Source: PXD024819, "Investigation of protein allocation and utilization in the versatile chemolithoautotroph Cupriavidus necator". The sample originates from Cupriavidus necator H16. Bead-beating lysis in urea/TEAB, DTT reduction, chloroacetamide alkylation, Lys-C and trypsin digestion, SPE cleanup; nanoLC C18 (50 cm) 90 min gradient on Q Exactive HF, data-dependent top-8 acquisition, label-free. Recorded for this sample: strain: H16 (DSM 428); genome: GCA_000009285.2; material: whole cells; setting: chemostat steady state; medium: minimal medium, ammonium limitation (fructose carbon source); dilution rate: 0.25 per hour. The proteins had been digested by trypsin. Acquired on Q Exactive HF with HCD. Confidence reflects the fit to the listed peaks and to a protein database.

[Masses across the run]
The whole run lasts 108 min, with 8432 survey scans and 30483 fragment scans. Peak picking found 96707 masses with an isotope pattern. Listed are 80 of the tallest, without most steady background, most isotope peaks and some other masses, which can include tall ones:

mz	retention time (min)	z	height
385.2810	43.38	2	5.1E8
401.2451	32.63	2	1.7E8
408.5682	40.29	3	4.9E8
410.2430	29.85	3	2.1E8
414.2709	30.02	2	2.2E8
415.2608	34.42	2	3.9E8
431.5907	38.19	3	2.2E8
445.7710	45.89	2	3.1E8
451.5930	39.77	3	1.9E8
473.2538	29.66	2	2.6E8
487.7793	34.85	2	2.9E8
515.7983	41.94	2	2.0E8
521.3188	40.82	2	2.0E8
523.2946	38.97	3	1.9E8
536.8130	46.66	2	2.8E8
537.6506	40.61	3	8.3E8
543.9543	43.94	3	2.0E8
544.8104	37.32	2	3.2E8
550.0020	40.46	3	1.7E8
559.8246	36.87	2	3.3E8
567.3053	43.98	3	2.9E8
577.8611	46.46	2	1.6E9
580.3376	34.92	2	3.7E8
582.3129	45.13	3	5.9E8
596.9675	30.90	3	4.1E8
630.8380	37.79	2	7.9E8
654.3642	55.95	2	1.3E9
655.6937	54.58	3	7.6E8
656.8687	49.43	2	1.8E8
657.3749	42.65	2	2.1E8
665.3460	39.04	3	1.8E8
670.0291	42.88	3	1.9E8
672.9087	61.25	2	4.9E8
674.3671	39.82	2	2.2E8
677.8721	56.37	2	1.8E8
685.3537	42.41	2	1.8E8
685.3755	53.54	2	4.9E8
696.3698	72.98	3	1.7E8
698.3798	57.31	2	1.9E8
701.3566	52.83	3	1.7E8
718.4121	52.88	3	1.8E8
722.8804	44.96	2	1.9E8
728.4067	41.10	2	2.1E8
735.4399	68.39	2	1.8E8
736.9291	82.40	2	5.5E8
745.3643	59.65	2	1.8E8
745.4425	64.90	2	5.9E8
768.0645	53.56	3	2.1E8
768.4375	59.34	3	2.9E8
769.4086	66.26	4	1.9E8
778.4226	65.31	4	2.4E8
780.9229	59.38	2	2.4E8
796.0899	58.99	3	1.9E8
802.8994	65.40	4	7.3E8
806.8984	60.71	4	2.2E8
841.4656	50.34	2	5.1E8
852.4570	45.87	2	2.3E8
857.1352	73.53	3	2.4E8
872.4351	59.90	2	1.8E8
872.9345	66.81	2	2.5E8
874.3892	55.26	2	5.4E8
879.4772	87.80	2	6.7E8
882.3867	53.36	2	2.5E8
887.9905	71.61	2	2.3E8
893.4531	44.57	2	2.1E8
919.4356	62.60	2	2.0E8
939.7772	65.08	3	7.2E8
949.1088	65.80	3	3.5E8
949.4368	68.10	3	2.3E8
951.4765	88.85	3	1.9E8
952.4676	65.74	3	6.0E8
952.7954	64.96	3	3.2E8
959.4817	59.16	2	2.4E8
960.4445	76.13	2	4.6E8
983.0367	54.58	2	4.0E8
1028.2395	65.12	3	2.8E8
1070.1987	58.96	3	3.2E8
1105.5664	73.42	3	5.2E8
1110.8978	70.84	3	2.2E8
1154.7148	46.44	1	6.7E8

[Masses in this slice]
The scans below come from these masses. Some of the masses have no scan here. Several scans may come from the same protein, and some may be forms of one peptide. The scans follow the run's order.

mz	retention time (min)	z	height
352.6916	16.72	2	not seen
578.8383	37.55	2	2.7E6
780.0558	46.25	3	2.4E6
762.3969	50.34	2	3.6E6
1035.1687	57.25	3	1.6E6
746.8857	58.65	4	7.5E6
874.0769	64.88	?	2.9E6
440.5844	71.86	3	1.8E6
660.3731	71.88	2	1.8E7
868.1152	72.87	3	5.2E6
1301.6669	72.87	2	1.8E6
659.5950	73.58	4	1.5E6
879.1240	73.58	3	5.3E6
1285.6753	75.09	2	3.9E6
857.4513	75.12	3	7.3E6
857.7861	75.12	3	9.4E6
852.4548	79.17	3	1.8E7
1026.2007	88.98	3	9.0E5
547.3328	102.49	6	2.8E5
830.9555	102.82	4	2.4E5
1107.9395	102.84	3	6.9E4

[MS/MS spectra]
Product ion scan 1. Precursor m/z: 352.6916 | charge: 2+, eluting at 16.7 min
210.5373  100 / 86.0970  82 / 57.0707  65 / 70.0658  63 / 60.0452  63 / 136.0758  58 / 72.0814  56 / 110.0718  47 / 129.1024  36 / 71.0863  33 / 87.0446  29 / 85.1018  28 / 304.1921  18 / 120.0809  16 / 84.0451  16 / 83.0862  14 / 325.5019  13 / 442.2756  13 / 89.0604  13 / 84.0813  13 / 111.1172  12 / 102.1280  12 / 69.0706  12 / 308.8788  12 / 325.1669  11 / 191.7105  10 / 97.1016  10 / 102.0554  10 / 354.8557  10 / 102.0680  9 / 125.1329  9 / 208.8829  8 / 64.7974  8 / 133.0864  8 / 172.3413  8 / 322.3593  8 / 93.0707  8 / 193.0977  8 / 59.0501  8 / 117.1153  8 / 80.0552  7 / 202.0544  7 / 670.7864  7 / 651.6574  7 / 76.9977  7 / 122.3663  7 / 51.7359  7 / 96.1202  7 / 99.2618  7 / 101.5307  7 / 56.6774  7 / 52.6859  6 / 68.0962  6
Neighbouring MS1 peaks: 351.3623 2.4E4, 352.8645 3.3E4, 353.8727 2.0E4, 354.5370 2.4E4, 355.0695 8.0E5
Plausible peptides: no peptide assigned

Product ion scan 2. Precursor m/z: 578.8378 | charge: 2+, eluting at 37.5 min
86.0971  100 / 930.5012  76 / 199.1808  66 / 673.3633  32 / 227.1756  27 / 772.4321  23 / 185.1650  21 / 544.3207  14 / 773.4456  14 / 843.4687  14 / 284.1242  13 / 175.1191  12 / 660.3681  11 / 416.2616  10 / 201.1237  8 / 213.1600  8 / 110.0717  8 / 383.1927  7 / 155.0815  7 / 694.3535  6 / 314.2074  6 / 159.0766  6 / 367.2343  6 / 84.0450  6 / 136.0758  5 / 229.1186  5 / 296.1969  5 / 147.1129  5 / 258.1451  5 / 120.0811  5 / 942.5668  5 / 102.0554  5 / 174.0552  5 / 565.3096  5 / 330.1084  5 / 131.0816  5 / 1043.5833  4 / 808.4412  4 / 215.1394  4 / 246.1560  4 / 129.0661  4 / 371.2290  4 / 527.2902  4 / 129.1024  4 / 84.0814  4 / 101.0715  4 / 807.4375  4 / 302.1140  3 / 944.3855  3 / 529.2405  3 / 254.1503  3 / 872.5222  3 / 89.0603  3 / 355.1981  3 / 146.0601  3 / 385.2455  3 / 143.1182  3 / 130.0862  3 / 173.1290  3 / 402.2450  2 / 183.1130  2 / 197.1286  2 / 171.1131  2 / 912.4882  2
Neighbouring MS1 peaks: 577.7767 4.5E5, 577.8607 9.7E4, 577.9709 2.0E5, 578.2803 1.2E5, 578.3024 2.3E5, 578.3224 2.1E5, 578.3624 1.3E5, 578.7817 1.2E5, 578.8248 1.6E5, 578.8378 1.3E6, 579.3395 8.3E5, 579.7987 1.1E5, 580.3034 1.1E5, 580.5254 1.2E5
Plausible peptides: {"LLSAVEQGLAR": 0.99}
Protein: Response regulator (ntrX, Q0K5H1)
Marked peaks:
84.0450: Imm-E-H2O
86.0971: Imm-L/I
101.0715: Imm-Q
102.0554: Imm-E
131.0816: internal-SA-CO
143.1182: internal-AV-CO
159.0766: internal-SA
171.1131: internal-AV
173.1290: internal-LS-CO
175.1191: y1
183.1130: internal-LS-H2O
199.1808: a2
201.1237: internal-LS
227.1756: b2
229.1186: internal-VE
246.1560: y2
258.1451: internal-SAV
296.1969: b3-H2O
314.2074: b3
367.2343: b4-H2O
371.2290: internal-LSAV
385.2455: b4
416.2616: y4
527.2902: y5-NH3
544.3207: y5
673.3633: y6
772.4321: y7
843.4687: y8
912.4882: y9-H2O
930.5012: y9
1043.5833: y10

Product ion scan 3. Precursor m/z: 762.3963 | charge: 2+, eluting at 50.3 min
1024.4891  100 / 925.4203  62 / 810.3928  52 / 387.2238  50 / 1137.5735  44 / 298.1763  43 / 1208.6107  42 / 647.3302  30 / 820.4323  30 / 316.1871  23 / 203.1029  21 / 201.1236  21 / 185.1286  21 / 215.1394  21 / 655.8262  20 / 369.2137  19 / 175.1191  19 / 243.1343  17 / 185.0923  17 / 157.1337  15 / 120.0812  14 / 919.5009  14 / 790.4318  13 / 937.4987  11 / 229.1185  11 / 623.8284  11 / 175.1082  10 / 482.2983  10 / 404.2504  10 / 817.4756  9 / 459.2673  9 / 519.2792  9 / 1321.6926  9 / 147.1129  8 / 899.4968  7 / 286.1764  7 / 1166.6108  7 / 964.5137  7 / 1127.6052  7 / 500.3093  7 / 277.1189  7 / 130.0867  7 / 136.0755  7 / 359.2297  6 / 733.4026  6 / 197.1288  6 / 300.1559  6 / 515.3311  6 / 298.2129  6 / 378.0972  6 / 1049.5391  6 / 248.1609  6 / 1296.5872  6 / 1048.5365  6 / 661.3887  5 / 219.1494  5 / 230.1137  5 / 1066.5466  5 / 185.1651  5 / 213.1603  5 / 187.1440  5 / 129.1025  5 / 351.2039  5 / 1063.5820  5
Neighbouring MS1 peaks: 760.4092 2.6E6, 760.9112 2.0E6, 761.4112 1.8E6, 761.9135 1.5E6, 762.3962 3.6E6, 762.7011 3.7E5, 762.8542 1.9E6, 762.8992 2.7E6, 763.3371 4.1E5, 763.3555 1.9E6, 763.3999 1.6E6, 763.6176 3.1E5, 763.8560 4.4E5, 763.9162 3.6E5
Plausible peptides: {"TTIAIVDYGMGNLR": 0.99}
Protein: Imidazole glycerol phosphate synthase subunit HisH (hisH, A0AAE6DHJ5)
Marked peaks:
136.0755: Imm-Y
157.1337: internal-IA-CO
175.1082: a2
175.1191: y1
185.0923: b2-H2O
185.1286: internal-IA
185.1651: internal-IV-CO
187.1440: internal-TI-CO
197.1288: internal-TI-H2O
203.1029: b2
213.1603: internal-IV
215.1394: internal-TI
286.1764: internal-TIA
298.1763: b3-H2O
298.2129: internal-IAI
316.1871: b3
359.2297: a4
369.2137: b4-H2O
387.2238: b4
459.2673: y4
482.2983: b5-H2O
500.3093: b5
647.3302: y6
810.3928: y7
925.4203: y8
1024.4891: y9
1137.5735: y10
1208.6107: y11
1321.6926: y12

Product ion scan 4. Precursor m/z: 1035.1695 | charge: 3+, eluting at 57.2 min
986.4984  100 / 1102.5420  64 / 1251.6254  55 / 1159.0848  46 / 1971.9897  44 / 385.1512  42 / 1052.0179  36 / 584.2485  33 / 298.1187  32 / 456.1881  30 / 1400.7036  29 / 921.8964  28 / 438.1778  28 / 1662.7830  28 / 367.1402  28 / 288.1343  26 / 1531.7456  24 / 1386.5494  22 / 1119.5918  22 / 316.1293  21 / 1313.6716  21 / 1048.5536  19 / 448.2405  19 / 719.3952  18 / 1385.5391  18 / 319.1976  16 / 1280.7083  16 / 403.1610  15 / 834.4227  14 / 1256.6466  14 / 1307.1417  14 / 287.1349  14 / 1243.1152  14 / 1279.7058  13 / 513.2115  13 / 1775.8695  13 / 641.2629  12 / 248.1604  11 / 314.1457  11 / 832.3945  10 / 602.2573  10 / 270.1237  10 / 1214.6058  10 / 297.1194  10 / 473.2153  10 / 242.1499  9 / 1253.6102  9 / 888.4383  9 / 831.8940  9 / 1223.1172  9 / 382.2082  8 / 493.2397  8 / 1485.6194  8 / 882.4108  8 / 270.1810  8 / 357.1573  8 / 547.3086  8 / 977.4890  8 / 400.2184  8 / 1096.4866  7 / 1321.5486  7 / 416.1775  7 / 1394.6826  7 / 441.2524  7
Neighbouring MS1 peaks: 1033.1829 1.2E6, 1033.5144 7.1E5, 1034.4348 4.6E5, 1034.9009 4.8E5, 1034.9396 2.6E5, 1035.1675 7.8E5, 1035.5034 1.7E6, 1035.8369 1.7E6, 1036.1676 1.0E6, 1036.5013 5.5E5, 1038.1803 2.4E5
Plausible peptides: {"EWSAQGQLTMPVIMMSGHATIDTAVEATK": 0.99}
Protein: Response regulator (ntrX, Q0K5H1)
Marked peaks:
242.1499: internal-QL
248.1604: y2
287.1349: internal-SAQ
288.1343: a2
298.1187: b2-H2O
314.1457: internal-QGQ
316.1293: b2
319.1976: y3
385.1512: b3-H2O
400.2184: internal-GQLT
403.1610: b3
441.2524: internal-MPVI
448.2405: y4
456.1881: b4-H2O
473.2153: internal-WSAQ
547.3086: y5
584.2485: b5-H2O
602.2573: b5
641.2629: b6-H2O
719.3952: y7
831.8940: y16^2
832.3945: y16^2 isotope
834.4227: y8
882.4108: b8-H2O
888.4383: y17^2
977.4890: y19-H2O^2
986.4984: y19^2
1048.5536: y10
1052.0179: y20^2
1102.5420: y21^2
1119.5918: y11
1159.0848: y22^2
1214.6058: y23-NH3^2
1223.1172: y23^2
1243.1152: y24-NH3^2
1251.6254: y24^2
1256.6466: y12
1307.1417: y25-NH3^2
1313.6716: y13
1394.6826: y27^2
1400.7036: y14
1531.7456: y15
1662.7830: y16
1775.8695: y17
1971.9897: y19

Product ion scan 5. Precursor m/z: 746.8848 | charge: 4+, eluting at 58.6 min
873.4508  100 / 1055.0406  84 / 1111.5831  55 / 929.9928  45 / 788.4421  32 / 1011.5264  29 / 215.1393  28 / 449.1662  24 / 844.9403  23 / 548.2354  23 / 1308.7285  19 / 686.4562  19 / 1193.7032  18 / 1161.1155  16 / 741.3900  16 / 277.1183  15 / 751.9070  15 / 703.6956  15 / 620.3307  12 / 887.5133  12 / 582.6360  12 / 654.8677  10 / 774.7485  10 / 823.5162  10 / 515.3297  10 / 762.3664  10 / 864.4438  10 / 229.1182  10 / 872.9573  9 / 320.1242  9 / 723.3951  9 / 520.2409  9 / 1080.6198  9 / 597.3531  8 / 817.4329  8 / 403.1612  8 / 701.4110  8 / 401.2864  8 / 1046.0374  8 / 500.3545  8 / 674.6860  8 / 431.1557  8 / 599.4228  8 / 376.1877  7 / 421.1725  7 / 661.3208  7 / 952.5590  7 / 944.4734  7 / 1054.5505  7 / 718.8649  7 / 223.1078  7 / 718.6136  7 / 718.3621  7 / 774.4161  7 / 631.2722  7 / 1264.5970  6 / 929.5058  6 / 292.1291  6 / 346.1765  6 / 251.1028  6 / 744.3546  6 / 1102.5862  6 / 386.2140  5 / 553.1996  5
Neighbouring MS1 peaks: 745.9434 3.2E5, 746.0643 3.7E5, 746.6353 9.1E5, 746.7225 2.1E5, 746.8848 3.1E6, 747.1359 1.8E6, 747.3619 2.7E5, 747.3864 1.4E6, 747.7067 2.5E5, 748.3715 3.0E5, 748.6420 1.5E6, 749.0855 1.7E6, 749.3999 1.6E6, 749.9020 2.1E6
Plausible peptides: unknown

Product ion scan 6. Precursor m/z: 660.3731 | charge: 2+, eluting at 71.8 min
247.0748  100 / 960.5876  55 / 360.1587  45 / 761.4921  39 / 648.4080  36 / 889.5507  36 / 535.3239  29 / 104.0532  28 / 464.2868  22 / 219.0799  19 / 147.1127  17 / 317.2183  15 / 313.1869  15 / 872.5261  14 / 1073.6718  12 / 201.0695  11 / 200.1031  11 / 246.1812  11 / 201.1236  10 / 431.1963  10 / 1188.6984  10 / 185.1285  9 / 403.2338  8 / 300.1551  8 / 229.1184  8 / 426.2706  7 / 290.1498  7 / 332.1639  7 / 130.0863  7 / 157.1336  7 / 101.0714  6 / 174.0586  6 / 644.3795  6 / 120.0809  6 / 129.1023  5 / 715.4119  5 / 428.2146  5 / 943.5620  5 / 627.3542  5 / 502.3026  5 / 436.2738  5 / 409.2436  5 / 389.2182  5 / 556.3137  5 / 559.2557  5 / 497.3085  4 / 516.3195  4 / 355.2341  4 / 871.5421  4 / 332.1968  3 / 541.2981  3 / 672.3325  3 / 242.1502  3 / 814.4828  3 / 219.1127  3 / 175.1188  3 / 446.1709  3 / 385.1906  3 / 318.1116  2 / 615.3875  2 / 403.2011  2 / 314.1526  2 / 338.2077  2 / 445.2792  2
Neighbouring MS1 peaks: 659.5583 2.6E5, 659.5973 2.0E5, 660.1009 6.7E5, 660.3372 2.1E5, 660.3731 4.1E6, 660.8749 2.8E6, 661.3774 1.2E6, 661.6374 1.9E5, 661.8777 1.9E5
Plausible peptides: {"MDIAQLLAFAVK": 0.99}
Protein: Type IV pilus twitching motility protein PilT (pilT, Q0K742)
Marked peaks:
101.0714: Imm-Q
104.0532: Imm-M
120.0809: Imm-F
129.1023: y1-H2O
130.0863: y1-NH3
147.1127: y1
157.1336: internal-IA-CO
185.1285: internal-IA
200.1031: internal-AQ
201.1236: internal-DI-CO
219.0799: a2
219.1127: internal-AF
229.1184: internal-DI
242.1502: internal-QL
246.1812: y2
247.0748: b2
290.1498: internal-AFA
300.1551: internal-DIA
313.1869: internal-IAQ
317.2183: y3
332.1639: a3
332.1968: internal-LAF
355.2341: internal-QLL
360.1587: b3
389.2182: internal-AFAV
403.2011: a4
403.2338: internal-LAFA
426.2706: internal-IAQL
428.2146: internal-DIAQ
431.1963: b4
445.2792: y8^2
464.2868: y4
535.3239: y5
559.2557: b5
648.4080: y6
672.3325: b6
761.4921: y7
872.5261: y8-NH3
889.5507: y8
943.5620: y9-NH3
960.5876: y9
1073.6718: y10
1188.6984: y11

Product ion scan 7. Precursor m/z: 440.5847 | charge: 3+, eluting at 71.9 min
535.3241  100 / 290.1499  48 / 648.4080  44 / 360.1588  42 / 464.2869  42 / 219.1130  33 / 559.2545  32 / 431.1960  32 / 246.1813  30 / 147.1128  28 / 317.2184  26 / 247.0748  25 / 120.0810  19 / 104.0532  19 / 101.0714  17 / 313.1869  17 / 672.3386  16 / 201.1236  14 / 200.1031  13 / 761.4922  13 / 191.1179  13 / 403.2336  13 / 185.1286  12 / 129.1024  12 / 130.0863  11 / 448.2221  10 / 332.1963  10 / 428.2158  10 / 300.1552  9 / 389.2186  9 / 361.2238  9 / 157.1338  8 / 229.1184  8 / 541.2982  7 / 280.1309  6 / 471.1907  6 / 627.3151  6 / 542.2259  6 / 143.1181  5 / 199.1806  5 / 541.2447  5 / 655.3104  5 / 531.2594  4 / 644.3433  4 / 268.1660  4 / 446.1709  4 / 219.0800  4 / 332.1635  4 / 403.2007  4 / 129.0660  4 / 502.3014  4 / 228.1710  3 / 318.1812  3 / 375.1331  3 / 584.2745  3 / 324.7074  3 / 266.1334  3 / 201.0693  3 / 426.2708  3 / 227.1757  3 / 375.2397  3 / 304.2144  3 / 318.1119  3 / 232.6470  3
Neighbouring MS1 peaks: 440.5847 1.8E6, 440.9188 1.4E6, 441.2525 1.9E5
Same neutral mass as scan 6, in a different charge state and at about the same time. Shared peaks include scan 6's b6, y1, y2, y3, y4, y5, y6 and y7.
Plausible peptides: {"MDIAQLLAFAVK": 0.99}
Protein: Type IV pilus twitching motility protein PilT (pilT, Q0K742)
Marked peaks:
101.0714: Imm-Q
104.0532: Imm-M
120.0810: Imm-F
129.1024: y1-H2O
130.0863: y1-NH3
147.1128: y1
157.1338: internal-IA-CO
185.1286: internal-IA
191.1179: internal-AF-CO
199.1806: internal-LL-CO
200.1031: internal-AQ
201.1236: internal-DI-CO
219.0800: a2
219.1130: internal-AF
227.1757: internal-LL
228.1710: y2-H2O
229.1184: internal-DI
232.6470: y4^2
246.1813: y2
247.0748: b2
268.1660: y5^2
290.1499: internal-AFA
300.1552: internal-DIA
313.1869: internal-IAQ
317.2184: y3
318.1812: internal-FAV
324.7074: y6^2
332.1635: a3
332.1963: internal-LAF
360.1588: b3
389.2186: internal-AFAV
403.2007: a4
403.2336: internal-LAFA
426.2708: internal-IAQL
428.2158: internal-DIAQ
431.1960: b4
464.2869: y4
531.2594: a5
535.3241: y5
541.2447: b5-H2O
542.2259: b5-NH3
559.2545: b5
644.3433: a6
648.4080: y6
655.3104: b6-NH3
672.3386: b6
761.4922: y7

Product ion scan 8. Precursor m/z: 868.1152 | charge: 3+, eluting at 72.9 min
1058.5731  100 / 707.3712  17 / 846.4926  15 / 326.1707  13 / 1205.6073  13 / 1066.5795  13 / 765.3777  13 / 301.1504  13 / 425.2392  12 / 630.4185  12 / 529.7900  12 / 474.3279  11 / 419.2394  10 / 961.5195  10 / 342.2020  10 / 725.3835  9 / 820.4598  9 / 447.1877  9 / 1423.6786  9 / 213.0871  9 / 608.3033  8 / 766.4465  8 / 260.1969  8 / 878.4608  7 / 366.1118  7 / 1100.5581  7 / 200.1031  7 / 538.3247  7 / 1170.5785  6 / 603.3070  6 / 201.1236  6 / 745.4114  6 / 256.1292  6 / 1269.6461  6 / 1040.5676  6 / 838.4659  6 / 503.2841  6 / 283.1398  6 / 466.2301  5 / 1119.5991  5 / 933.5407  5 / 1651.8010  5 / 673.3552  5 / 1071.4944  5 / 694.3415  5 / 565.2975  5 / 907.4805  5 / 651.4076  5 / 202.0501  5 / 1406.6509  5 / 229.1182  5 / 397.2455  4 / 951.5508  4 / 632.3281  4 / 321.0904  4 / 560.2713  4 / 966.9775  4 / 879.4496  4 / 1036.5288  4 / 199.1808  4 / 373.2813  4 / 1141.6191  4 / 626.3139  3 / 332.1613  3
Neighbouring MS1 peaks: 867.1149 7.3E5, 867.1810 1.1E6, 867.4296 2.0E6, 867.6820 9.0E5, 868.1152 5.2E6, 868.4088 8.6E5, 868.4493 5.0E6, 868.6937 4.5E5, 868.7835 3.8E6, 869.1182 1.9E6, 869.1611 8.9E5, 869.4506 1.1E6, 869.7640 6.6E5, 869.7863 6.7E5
Plausible peptides: {"AAGTPDLVLLDIW(diox)M(ox)PDTDGVTLLK": 0.90}
Protein: Response regulator (ntrX, Q0K5H1)
Marked peaks:
200.1031: b3
201.1236: internal-VT
213.0871: internal-PD
229.1182: internal-DL
256.1292: internal-GTP
260.1969: y2
283.1398: b4-H2O
301.1504: b4
326.1707: internal-PDL
332.1613: internal-IW(diox)
342.2020: internal-LLD
366.1118: internal-W(diox)M(ox)
373.2813: y3
425.2392: internal-PDLV
447.1877: internal-DIW(diox)
474.3279: y4
529.7900: y10^2
538.3247: internal-PDLVL
560.2713: internal-LDIW(diox)
603.3070: y11^2
608.3033: b7-H2O
626.3139: b7
630.4185: y6
651.4076: internal-PDLVLL
707.3712: b8-H2O
725.3835: b8
820.4598: b9-H2O
838.4659: b9
846.4926: y8
933.5407: b10-H2O
951.5508: b10
961.5195: y9
1040.5676: y10-H2O
1058.5731: y10
1066.5795: b11
1205.6073: y11
1406.6509: y12-NH3
1423.6786: y12
1651.8010: y14

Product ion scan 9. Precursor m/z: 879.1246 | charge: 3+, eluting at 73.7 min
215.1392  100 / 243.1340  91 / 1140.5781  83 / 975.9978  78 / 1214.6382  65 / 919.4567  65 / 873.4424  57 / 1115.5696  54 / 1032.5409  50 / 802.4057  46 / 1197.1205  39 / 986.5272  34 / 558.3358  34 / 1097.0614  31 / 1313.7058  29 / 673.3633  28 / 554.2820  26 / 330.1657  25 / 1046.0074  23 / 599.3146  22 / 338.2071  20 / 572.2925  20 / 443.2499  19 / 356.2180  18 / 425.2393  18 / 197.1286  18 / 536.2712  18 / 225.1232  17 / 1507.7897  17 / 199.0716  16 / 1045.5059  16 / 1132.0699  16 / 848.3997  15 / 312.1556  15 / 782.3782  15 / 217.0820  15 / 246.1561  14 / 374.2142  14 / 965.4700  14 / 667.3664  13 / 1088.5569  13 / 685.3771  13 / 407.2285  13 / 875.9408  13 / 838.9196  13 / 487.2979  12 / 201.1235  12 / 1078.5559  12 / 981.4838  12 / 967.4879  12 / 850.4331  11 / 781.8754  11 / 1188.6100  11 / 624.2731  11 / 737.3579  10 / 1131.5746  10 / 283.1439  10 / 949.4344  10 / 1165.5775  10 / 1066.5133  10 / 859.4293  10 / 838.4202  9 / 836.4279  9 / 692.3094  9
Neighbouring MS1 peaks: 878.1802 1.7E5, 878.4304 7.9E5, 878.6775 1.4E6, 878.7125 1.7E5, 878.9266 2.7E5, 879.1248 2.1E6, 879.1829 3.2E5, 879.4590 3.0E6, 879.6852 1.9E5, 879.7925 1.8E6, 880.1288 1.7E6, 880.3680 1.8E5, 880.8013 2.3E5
Plausible peptides: {"ELLSEILSDEGHVVELAENALQAR": 0.90}
Protein: Response regulator (ntrX, Q0K5H1)
Marked peaks:
199.0716: internal-SE-H2O
201.1235: internal-LS
215.1392: a2
217.0820: internal-SE
225.1232: b2-H2O
243.1340: b2
246.1561: y2
312.1556: internal-LSE-H2O
330.1657: internal-LSE
338.2071: b3-H2O
356.2180: b3
374.2142: y3
425.2393: b4-H2O
443.2499: b4
487.2979: y4
554.2820: b5-H2O
558.3358: y5
572.2925: b5
667.3664: b6-H2O
685.3771: b6
873.4424: precursor-NH3^3
875.9408: y16^2
919.4567: y17^2
967.4879: y18-NH3^2
975.9978: y18^2
1032.5409: y19^2
1088.5569: y20-NH3^2
1097.0614: y20^2
1131.5746: b21^2
1132.0699: y21-NH3^2
1140.5781: y21^2
1188.6100: y22-NH3^2
1197.1205: y22^2

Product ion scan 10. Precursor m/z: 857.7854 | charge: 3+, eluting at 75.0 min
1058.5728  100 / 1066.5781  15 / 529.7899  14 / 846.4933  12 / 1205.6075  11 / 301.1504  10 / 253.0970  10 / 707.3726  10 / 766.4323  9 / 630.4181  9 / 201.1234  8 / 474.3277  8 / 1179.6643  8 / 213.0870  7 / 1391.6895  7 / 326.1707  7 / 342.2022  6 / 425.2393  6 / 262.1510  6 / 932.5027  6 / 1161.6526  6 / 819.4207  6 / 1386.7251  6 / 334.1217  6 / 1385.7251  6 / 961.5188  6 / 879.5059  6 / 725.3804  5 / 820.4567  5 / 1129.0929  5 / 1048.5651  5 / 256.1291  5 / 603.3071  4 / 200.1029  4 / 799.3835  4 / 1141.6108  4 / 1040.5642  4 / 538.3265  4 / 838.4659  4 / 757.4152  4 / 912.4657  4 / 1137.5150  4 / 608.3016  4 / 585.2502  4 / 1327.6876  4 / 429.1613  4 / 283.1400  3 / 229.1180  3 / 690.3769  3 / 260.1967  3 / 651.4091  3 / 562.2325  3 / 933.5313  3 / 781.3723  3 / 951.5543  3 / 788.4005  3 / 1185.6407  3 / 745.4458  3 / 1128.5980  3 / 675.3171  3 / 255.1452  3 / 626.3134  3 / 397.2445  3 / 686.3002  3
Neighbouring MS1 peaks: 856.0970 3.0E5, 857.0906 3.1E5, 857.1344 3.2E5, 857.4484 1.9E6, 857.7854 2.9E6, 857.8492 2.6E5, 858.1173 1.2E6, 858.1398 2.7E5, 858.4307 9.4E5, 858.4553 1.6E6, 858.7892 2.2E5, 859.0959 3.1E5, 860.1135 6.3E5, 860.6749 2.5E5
Plausible peptides: {"AAGTPDLVLLDIWM(ox)PDTDGVTLLK at M+1": 0.99}
Protein: Response regulator (ntrX, Q0K5H1)
Marked peaks:
200.1029: b3
201.1234: internal-VT
213.0870: internal-PD
229.1180: internal-DL
256.1291: internal-GTP
260.1967: y2
283.1400: b4-H2O
301.1504: b4
326.1707: internal-PDL
334.1217: internal-WM(ox)
342.2022: internal-LLD
425.2393: internal-PDLV
429.1613: internal-PDTD
474.3277: y4
529.7899: y10^2
538.3265: internal-PDLVL
562.2325: internal-DIWM(ox)
585.2502: internal-PDTDGV
603.3071: y11^2
608.3016: b7-H2O
626.3134: b7
630.4181: y6
651.4091: internal-PDLVLL
707.3726: b8-H2O
725.3804: b8
745.4458: y7
820.4567: b9-H2O
838.4659: b9
846.4933: y8
933.5313: b10-H2O
951.5543: b10
961.5188: y9
1040.5642: y10-H2O
1048.5651: b11-H2O
1058.5728: y10
1066.5781: b11
1141.6108: y11-CH4SO
1161.6526: b12-H2O
1179.6643: b12
1205.6075: y11
1327.6876: y12-CH4SO
1391.6895: y12

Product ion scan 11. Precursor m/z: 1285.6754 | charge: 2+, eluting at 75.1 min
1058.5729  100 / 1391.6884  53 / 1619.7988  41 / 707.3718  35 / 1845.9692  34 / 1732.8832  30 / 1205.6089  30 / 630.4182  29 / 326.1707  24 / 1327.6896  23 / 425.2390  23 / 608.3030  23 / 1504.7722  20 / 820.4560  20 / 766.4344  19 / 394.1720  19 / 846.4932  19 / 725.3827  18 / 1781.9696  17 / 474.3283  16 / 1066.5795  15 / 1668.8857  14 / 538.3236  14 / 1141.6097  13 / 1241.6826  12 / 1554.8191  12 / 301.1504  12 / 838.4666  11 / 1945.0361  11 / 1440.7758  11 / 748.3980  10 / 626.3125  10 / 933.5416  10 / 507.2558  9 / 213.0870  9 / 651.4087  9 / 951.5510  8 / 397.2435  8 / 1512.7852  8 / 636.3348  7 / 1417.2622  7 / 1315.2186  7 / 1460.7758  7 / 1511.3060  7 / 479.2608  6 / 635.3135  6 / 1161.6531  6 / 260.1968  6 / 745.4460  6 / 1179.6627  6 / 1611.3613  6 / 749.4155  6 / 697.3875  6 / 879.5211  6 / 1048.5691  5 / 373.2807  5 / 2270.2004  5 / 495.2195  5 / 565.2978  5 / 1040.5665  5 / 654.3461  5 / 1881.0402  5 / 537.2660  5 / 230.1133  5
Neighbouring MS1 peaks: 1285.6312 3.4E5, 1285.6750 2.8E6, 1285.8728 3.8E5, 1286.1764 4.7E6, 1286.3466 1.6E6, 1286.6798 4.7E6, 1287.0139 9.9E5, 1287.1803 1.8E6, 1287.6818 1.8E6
Against scan 8, the neutral mass is about 31.99 Da lighter. Shared peaks include scan 8's b11, y2, y3, y4, y6, y8, y10 and y11. Shifted by that mass: scan 8's y12 to 1391.6884, y14 to 1619.7988.
Plausible peptides: {"AAGTPDLVLLDIWM(ox)PDTDGVTLLK": 0.99}
Protein: Response regulator (ntrX, Q0K5H1)
Marked peaks:
213.0870: internal-PD
230.1133: internal-AGT
260.1968: y2
301.1504: b4
326.1707: internal-PDL
373.2807: y3
425.2390: internal-PDLV
474.3283: y4
495.2195: b6-H2O
538.3236: internal-PDLVL
608.3030: b7-H2O
626.3125: b7
630.4182: y6
651.4087: internal-PDLVLL
697.3875: a8
707.3718: b8-H2O
725.3827: b8
745.4460: y7
820.4560: b9-H2O
838.4666: b9
846.4932: y8
933.5416: b10-H2O
951.5510: b10
1040.5665: y10-H2O
1048.5691: b11-H2O
1058.5729: y10
1066.5795: b11
1141.6097: y11-CH4SO
1161.6531: b12-H2O
1179.6627: b12
1205.6089: y11
1327.6896: y12-CH4SO
1391.6884: y12
1440.7758: y13-CH4SO
1504.7722: y13
1512.7852: b14
1619.7988: y14
1668.8857: y15-CH4SO
1732.8832: y15
1781.9696: y16-CH4SO
1845.9692: y16
1881.0402: y17-CH4SO
1945.0361: y17
2270.2004: y20

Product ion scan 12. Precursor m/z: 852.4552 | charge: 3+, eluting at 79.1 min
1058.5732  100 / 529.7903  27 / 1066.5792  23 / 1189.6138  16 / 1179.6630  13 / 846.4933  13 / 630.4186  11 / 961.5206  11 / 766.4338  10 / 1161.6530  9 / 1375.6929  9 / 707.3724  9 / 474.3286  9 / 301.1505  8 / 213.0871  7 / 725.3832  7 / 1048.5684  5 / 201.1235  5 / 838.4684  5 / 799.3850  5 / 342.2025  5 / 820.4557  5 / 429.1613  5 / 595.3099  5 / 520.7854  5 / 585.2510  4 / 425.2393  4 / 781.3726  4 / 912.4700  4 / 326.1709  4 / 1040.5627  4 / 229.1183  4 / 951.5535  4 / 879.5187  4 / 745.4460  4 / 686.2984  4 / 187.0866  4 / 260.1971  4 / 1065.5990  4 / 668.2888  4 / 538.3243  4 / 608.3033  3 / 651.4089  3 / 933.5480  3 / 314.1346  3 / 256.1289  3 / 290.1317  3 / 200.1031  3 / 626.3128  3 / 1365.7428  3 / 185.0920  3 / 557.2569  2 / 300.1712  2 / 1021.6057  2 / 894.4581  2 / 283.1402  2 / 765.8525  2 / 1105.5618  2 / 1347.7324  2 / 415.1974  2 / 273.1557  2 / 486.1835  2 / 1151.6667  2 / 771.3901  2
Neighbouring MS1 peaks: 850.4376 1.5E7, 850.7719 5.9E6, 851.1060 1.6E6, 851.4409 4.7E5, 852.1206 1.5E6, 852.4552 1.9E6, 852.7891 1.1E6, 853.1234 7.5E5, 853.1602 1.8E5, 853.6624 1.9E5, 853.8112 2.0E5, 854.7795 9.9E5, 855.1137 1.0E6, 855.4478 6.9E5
Plausible peptides: {"AAGTPDLVLLDIWMPDTDGVTLLK at M+1": 0.99}
Protein: Response regulator (ntrX, Q0K5H1)
Marked peaks:
185.0920: internal-PD-CO
200.1031: b3
201.1235: internal-VT
213.0871: internal-PD
229.1183: internal-DL
256.1289: internal-GTP
260.1971: y2
273.1557: a4
283.1402: b4-H2O
300.1712: internal-IW
301.1505: b4
314.1346: internal-TPD
326.1709: internal-PDL
342.2025: internal-LLD
415.1974: internal-DIW
425.2393: internal-PDLV
429.1613: internal-PDTD
474.3286: y4
486.1835: internal-PDTDG
520.7854: y10-H2O^2
529.7903: y10^2
538.3243: internal-PDLVL
585.2510: internal-PDTDGV
595.3099: y11^2
608.3033: b7-H2O
626.3128: b7
630.4186: y6
651.4089: internal-PDLVLL
707.3724: b8-H2O
725.3832: b8
745.4460: y7
820.4557: b9-H2O
838.4684: b9
846.4933: y8
933.5480: b10-H2O
951.5535: b10
961.5206: y9
1040.5627: y10-H2O
1048.5684: b11-H2O
1058.5732: y10
1066.5792: b11
1151.6667: a12
1161.6530: b12-H2O
1179.6630: b12
1189.6138: y11
1347.7324: b13-H2O
1365.7428: b13
1375.6929: y12

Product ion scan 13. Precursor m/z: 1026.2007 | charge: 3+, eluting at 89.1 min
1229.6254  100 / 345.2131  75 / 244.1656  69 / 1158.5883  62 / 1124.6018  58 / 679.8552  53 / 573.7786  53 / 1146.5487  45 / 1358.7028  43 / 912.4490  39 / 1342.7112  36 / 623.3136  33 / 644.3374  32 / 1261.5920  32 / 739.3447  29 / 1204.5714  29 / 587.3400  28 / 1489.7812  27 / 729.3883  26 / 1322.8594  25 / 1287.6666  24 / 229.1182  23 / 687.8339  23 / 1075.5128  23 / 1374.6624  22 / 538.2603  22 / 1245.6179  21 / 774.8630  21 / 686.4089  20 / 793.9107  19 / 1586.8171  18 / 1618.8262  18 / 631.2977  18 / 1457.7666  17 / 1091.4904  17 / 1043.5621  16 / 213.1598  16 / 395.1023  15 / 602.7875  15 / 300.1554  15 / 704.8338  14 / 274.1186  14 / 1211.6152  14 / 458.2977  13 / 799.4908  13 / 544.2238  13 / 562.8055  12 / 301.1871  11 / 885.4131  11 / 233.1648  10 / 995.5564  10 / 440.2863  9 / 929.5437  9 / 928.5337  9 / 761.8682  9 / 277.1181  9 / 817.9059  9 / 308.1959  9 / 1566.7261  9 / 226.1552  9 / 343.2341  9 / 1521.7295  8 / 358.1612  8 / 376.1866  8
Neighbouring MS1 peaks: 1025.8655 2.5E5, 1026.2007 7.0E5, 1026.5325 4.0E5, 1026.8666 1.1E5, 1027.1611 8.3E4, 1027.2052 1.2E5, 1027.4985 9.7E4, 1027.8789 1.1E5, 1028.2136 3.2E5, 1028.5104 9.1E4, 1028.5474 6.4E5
Plausible peptides: none found

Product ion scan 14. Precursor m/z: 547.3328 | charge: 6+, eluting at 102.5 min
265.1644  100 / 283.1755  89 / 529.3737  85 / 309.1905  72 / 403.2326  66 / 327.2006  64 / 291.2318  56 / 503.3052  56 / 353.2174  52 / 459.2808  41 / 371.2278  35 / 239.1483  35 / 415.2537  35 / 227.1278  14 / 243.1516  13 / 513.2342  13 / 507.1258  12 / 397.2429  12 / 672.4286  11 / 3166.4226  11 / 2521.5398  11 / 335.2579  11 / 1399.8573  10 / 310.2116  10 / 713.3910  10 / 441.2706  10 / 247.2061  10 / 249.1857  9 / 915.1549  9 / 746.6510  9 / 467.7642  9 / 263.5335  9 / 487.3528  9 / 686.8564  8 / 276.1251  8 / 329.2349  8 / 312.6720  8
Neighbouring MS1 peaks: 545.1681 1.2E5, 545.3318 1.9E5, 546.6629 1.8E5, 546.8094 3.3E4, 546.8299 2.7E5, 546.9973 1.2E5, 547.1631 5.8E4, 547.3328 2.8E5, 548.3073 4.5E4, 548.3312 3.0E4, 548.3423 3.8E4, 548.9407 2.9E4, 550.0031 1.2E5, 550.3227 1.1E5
Plausible peptides: unidentified

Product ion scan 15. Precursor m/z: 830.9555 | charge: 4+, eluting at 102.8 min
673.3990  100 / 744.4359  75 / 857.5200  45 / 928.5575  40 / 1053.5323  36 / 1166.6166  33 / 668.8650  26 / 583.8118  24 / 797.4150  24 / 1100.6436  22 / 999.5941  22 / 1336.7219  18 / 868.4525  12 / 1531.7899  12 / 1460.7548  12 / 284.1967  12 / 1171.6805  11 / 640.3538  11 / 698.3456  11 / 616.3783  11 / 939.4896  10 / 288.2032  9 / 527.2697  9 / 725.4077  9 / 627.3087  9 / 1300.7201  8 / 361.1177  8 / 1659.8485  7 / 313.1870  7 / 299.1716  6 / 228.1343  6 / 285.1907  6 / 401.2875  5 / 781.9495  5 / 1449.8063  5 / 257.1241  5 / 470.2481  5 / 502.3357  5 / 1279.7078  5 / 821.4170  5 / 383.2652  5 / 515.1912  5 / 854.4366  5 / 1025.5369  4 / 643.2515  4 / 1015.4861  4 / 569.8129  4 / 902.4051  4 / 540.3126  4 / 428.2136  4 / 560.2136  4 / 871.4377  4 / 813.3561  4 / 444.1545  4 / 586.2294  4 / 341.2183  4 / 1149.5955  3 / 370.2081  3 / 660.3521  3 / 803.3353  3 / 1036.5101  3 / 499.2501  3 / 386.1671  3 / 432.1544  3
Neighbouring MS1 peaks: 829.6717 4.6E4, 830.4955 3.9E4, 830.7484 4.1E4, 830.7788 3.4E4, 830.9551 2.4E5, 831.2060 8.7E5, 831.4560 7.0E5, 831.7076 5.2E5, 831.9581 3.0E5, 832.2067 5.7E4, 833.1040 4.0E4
Plausible peptides: {"AAGIDAQAVAANIIGLLVQAC(cam)EATAALAGNTLLR": 0.99}
Protein: Cytochrome P450 (cypX, Q0JYI6)
Marked peaks:
228.1343: internal-NI
257.1241: internal-AAN
284.1967: internal-IIG
285.1907: a4
288.2032: y2
299.1716: internal-QAV
313.1870: b4
341.2183: internal-NII
361.1177: internal-AC(cam)E
370.2081: internal-AQAV
383.2652: internal-GLLV
386.1671: internal-DAQA
401.2875: y3
428.2136: b5
432.1544: internal-AC(cam)EA
499.2501: b6
502.3357: y4
616.3783: y5
627.3087: b7
673.3990: y6
698.3456: b8
744.4359: y7
797.4150: b9
821.4170: y16-H2O^2
857.5200: y8
868.4525: b10
928.5575: y9
939.4896: b11
999.5941: y10
1025.5369: a12
1036.5101: b12-NH3
1053.5323: b12
1100.6436: y11
1149.5955: b13-NH3
1166.6166: b13
1171.6805: y12
1279.7078: b14
1300.7201: y13
1336.7219: b15
1449.8063: b16
1460.7548: y14
1531.7899: y15
1659.8485: y16

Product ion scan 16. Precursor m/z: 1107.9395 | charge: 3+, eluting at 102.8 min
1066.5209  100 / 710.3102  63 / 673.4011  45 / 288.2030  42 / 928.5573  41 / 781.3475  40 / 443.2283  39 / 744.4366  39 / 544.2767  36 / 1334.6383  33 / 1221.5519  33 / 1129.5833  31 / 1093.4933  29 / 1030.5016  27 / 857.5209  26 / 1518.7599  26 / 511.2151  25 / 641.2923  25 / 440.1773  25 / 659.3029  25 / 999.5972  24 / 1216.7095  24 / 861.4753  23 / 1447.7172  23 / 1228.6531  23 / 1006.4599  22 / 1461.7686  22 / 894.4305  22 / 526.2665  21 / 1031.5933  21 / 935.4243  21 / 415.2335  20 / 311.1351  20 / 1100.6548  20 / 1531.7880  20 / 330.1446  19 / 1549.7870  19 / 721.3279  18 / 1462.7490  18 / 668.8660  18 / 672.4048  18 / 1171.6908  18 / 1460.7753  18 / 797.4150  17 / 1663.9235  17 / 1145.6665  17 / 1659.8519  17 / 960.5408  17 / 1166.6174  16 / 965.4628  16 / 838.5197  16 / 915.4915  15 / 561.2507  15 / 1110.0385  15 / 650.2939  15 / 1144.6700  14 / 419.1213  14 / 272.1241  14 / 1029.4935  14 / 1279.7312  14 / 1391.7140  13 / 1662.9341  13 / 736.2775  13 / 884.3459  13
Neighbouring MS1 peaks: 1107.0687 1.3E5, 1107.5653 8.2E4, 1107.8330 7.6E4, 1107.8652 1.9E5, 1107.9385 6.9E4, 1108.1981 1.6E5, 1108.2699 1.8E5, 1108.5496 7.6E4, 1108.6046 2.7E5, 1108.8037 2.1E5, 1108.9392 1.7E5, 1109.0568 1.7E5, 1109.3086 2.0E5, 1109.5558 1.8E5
Plausible peptides: {"AAGIDAQAVAANIIGLLVQAC(cam)EATAALAGNTLLR at M+1": 0.90}
Protein: Cytochrome P450 (cypX, Q0JYI6)
Marked peaks:
288.2030: y2
673.4011: y6
744.4366: y7
797.4150: b9
857.5209: y8
928.5573: y9
999.5972: y10
1166.6174: b13
1171.6908: y12
1531.7880: y15
1659.8519: y16

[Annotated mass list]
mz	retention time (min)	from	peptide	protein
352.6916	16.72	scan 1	unknown	-
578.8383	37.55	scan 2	LLSAVEQGLAR	ntrX
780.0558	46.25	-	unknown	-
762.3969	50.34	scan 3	TTIAIVDYGMGNLR	hisH
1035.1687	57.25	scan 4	EWSAQGQLTMPVIMMSGHATIDTAVEATK	ntrX
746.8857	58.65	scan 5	unknown	-
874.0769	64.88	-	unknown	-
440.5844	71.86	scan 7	MDIAQLLAFAVK	pilT
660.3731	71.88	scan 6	MDIAQLLAFAVK	pilT
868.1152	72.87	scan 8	AAGTPDLVLLDIW(diox)M(ox)PDTDGVTLLK	ntrX
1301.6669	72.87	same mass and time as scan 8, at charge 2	AAGTPDLVLLDIW(diox)M(ox)PDTDGVTLLK	ntrX
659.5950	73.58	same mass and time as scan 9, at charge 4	ELLSEILSDEGHVVELAENALQAR	ntrX
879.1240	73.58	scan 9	ELLSEILSDEGHVVELAENALQAR	ntrX
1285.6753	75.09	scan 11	AAGTPDLVLLDIWM(ox)PDTDGVTLLK	ntrX
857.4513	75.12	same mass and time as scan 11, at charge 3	AAGTPDLVLLDIWM(ox)PDTDGVTLLK	ntrX
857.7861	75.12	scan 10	AAGTPDLVLLDIWM(ox)PDTDGVTLLK at M+1	ntrX
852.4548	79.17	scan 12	AAGTPDLVLLDIWMPDTDGVTLLK at M+1	ntrX
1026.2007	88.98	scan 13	unknown	-
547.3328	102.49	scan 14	unknown	-
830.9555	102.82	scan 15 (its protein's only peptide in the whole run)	AAGIDAQAVAANIIGLLVQAC(cam)EATAALAGNTLLR	cypX (rests on one peptide)
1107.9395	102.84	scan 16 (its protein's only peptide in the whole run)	AAGIDAQAVAANIIGLLVQAC(cam)EATAALAGNTLLR at M+1	cypX (rests on one peptide)

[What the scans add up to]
- Scans 2, 4, 8, 9, 10, 11 and 12: 4 peptides of Response regulator (ntrX, Q0K5H1). These scans cover residues 15-38, 42-94 and 110-120 of its 236 residues.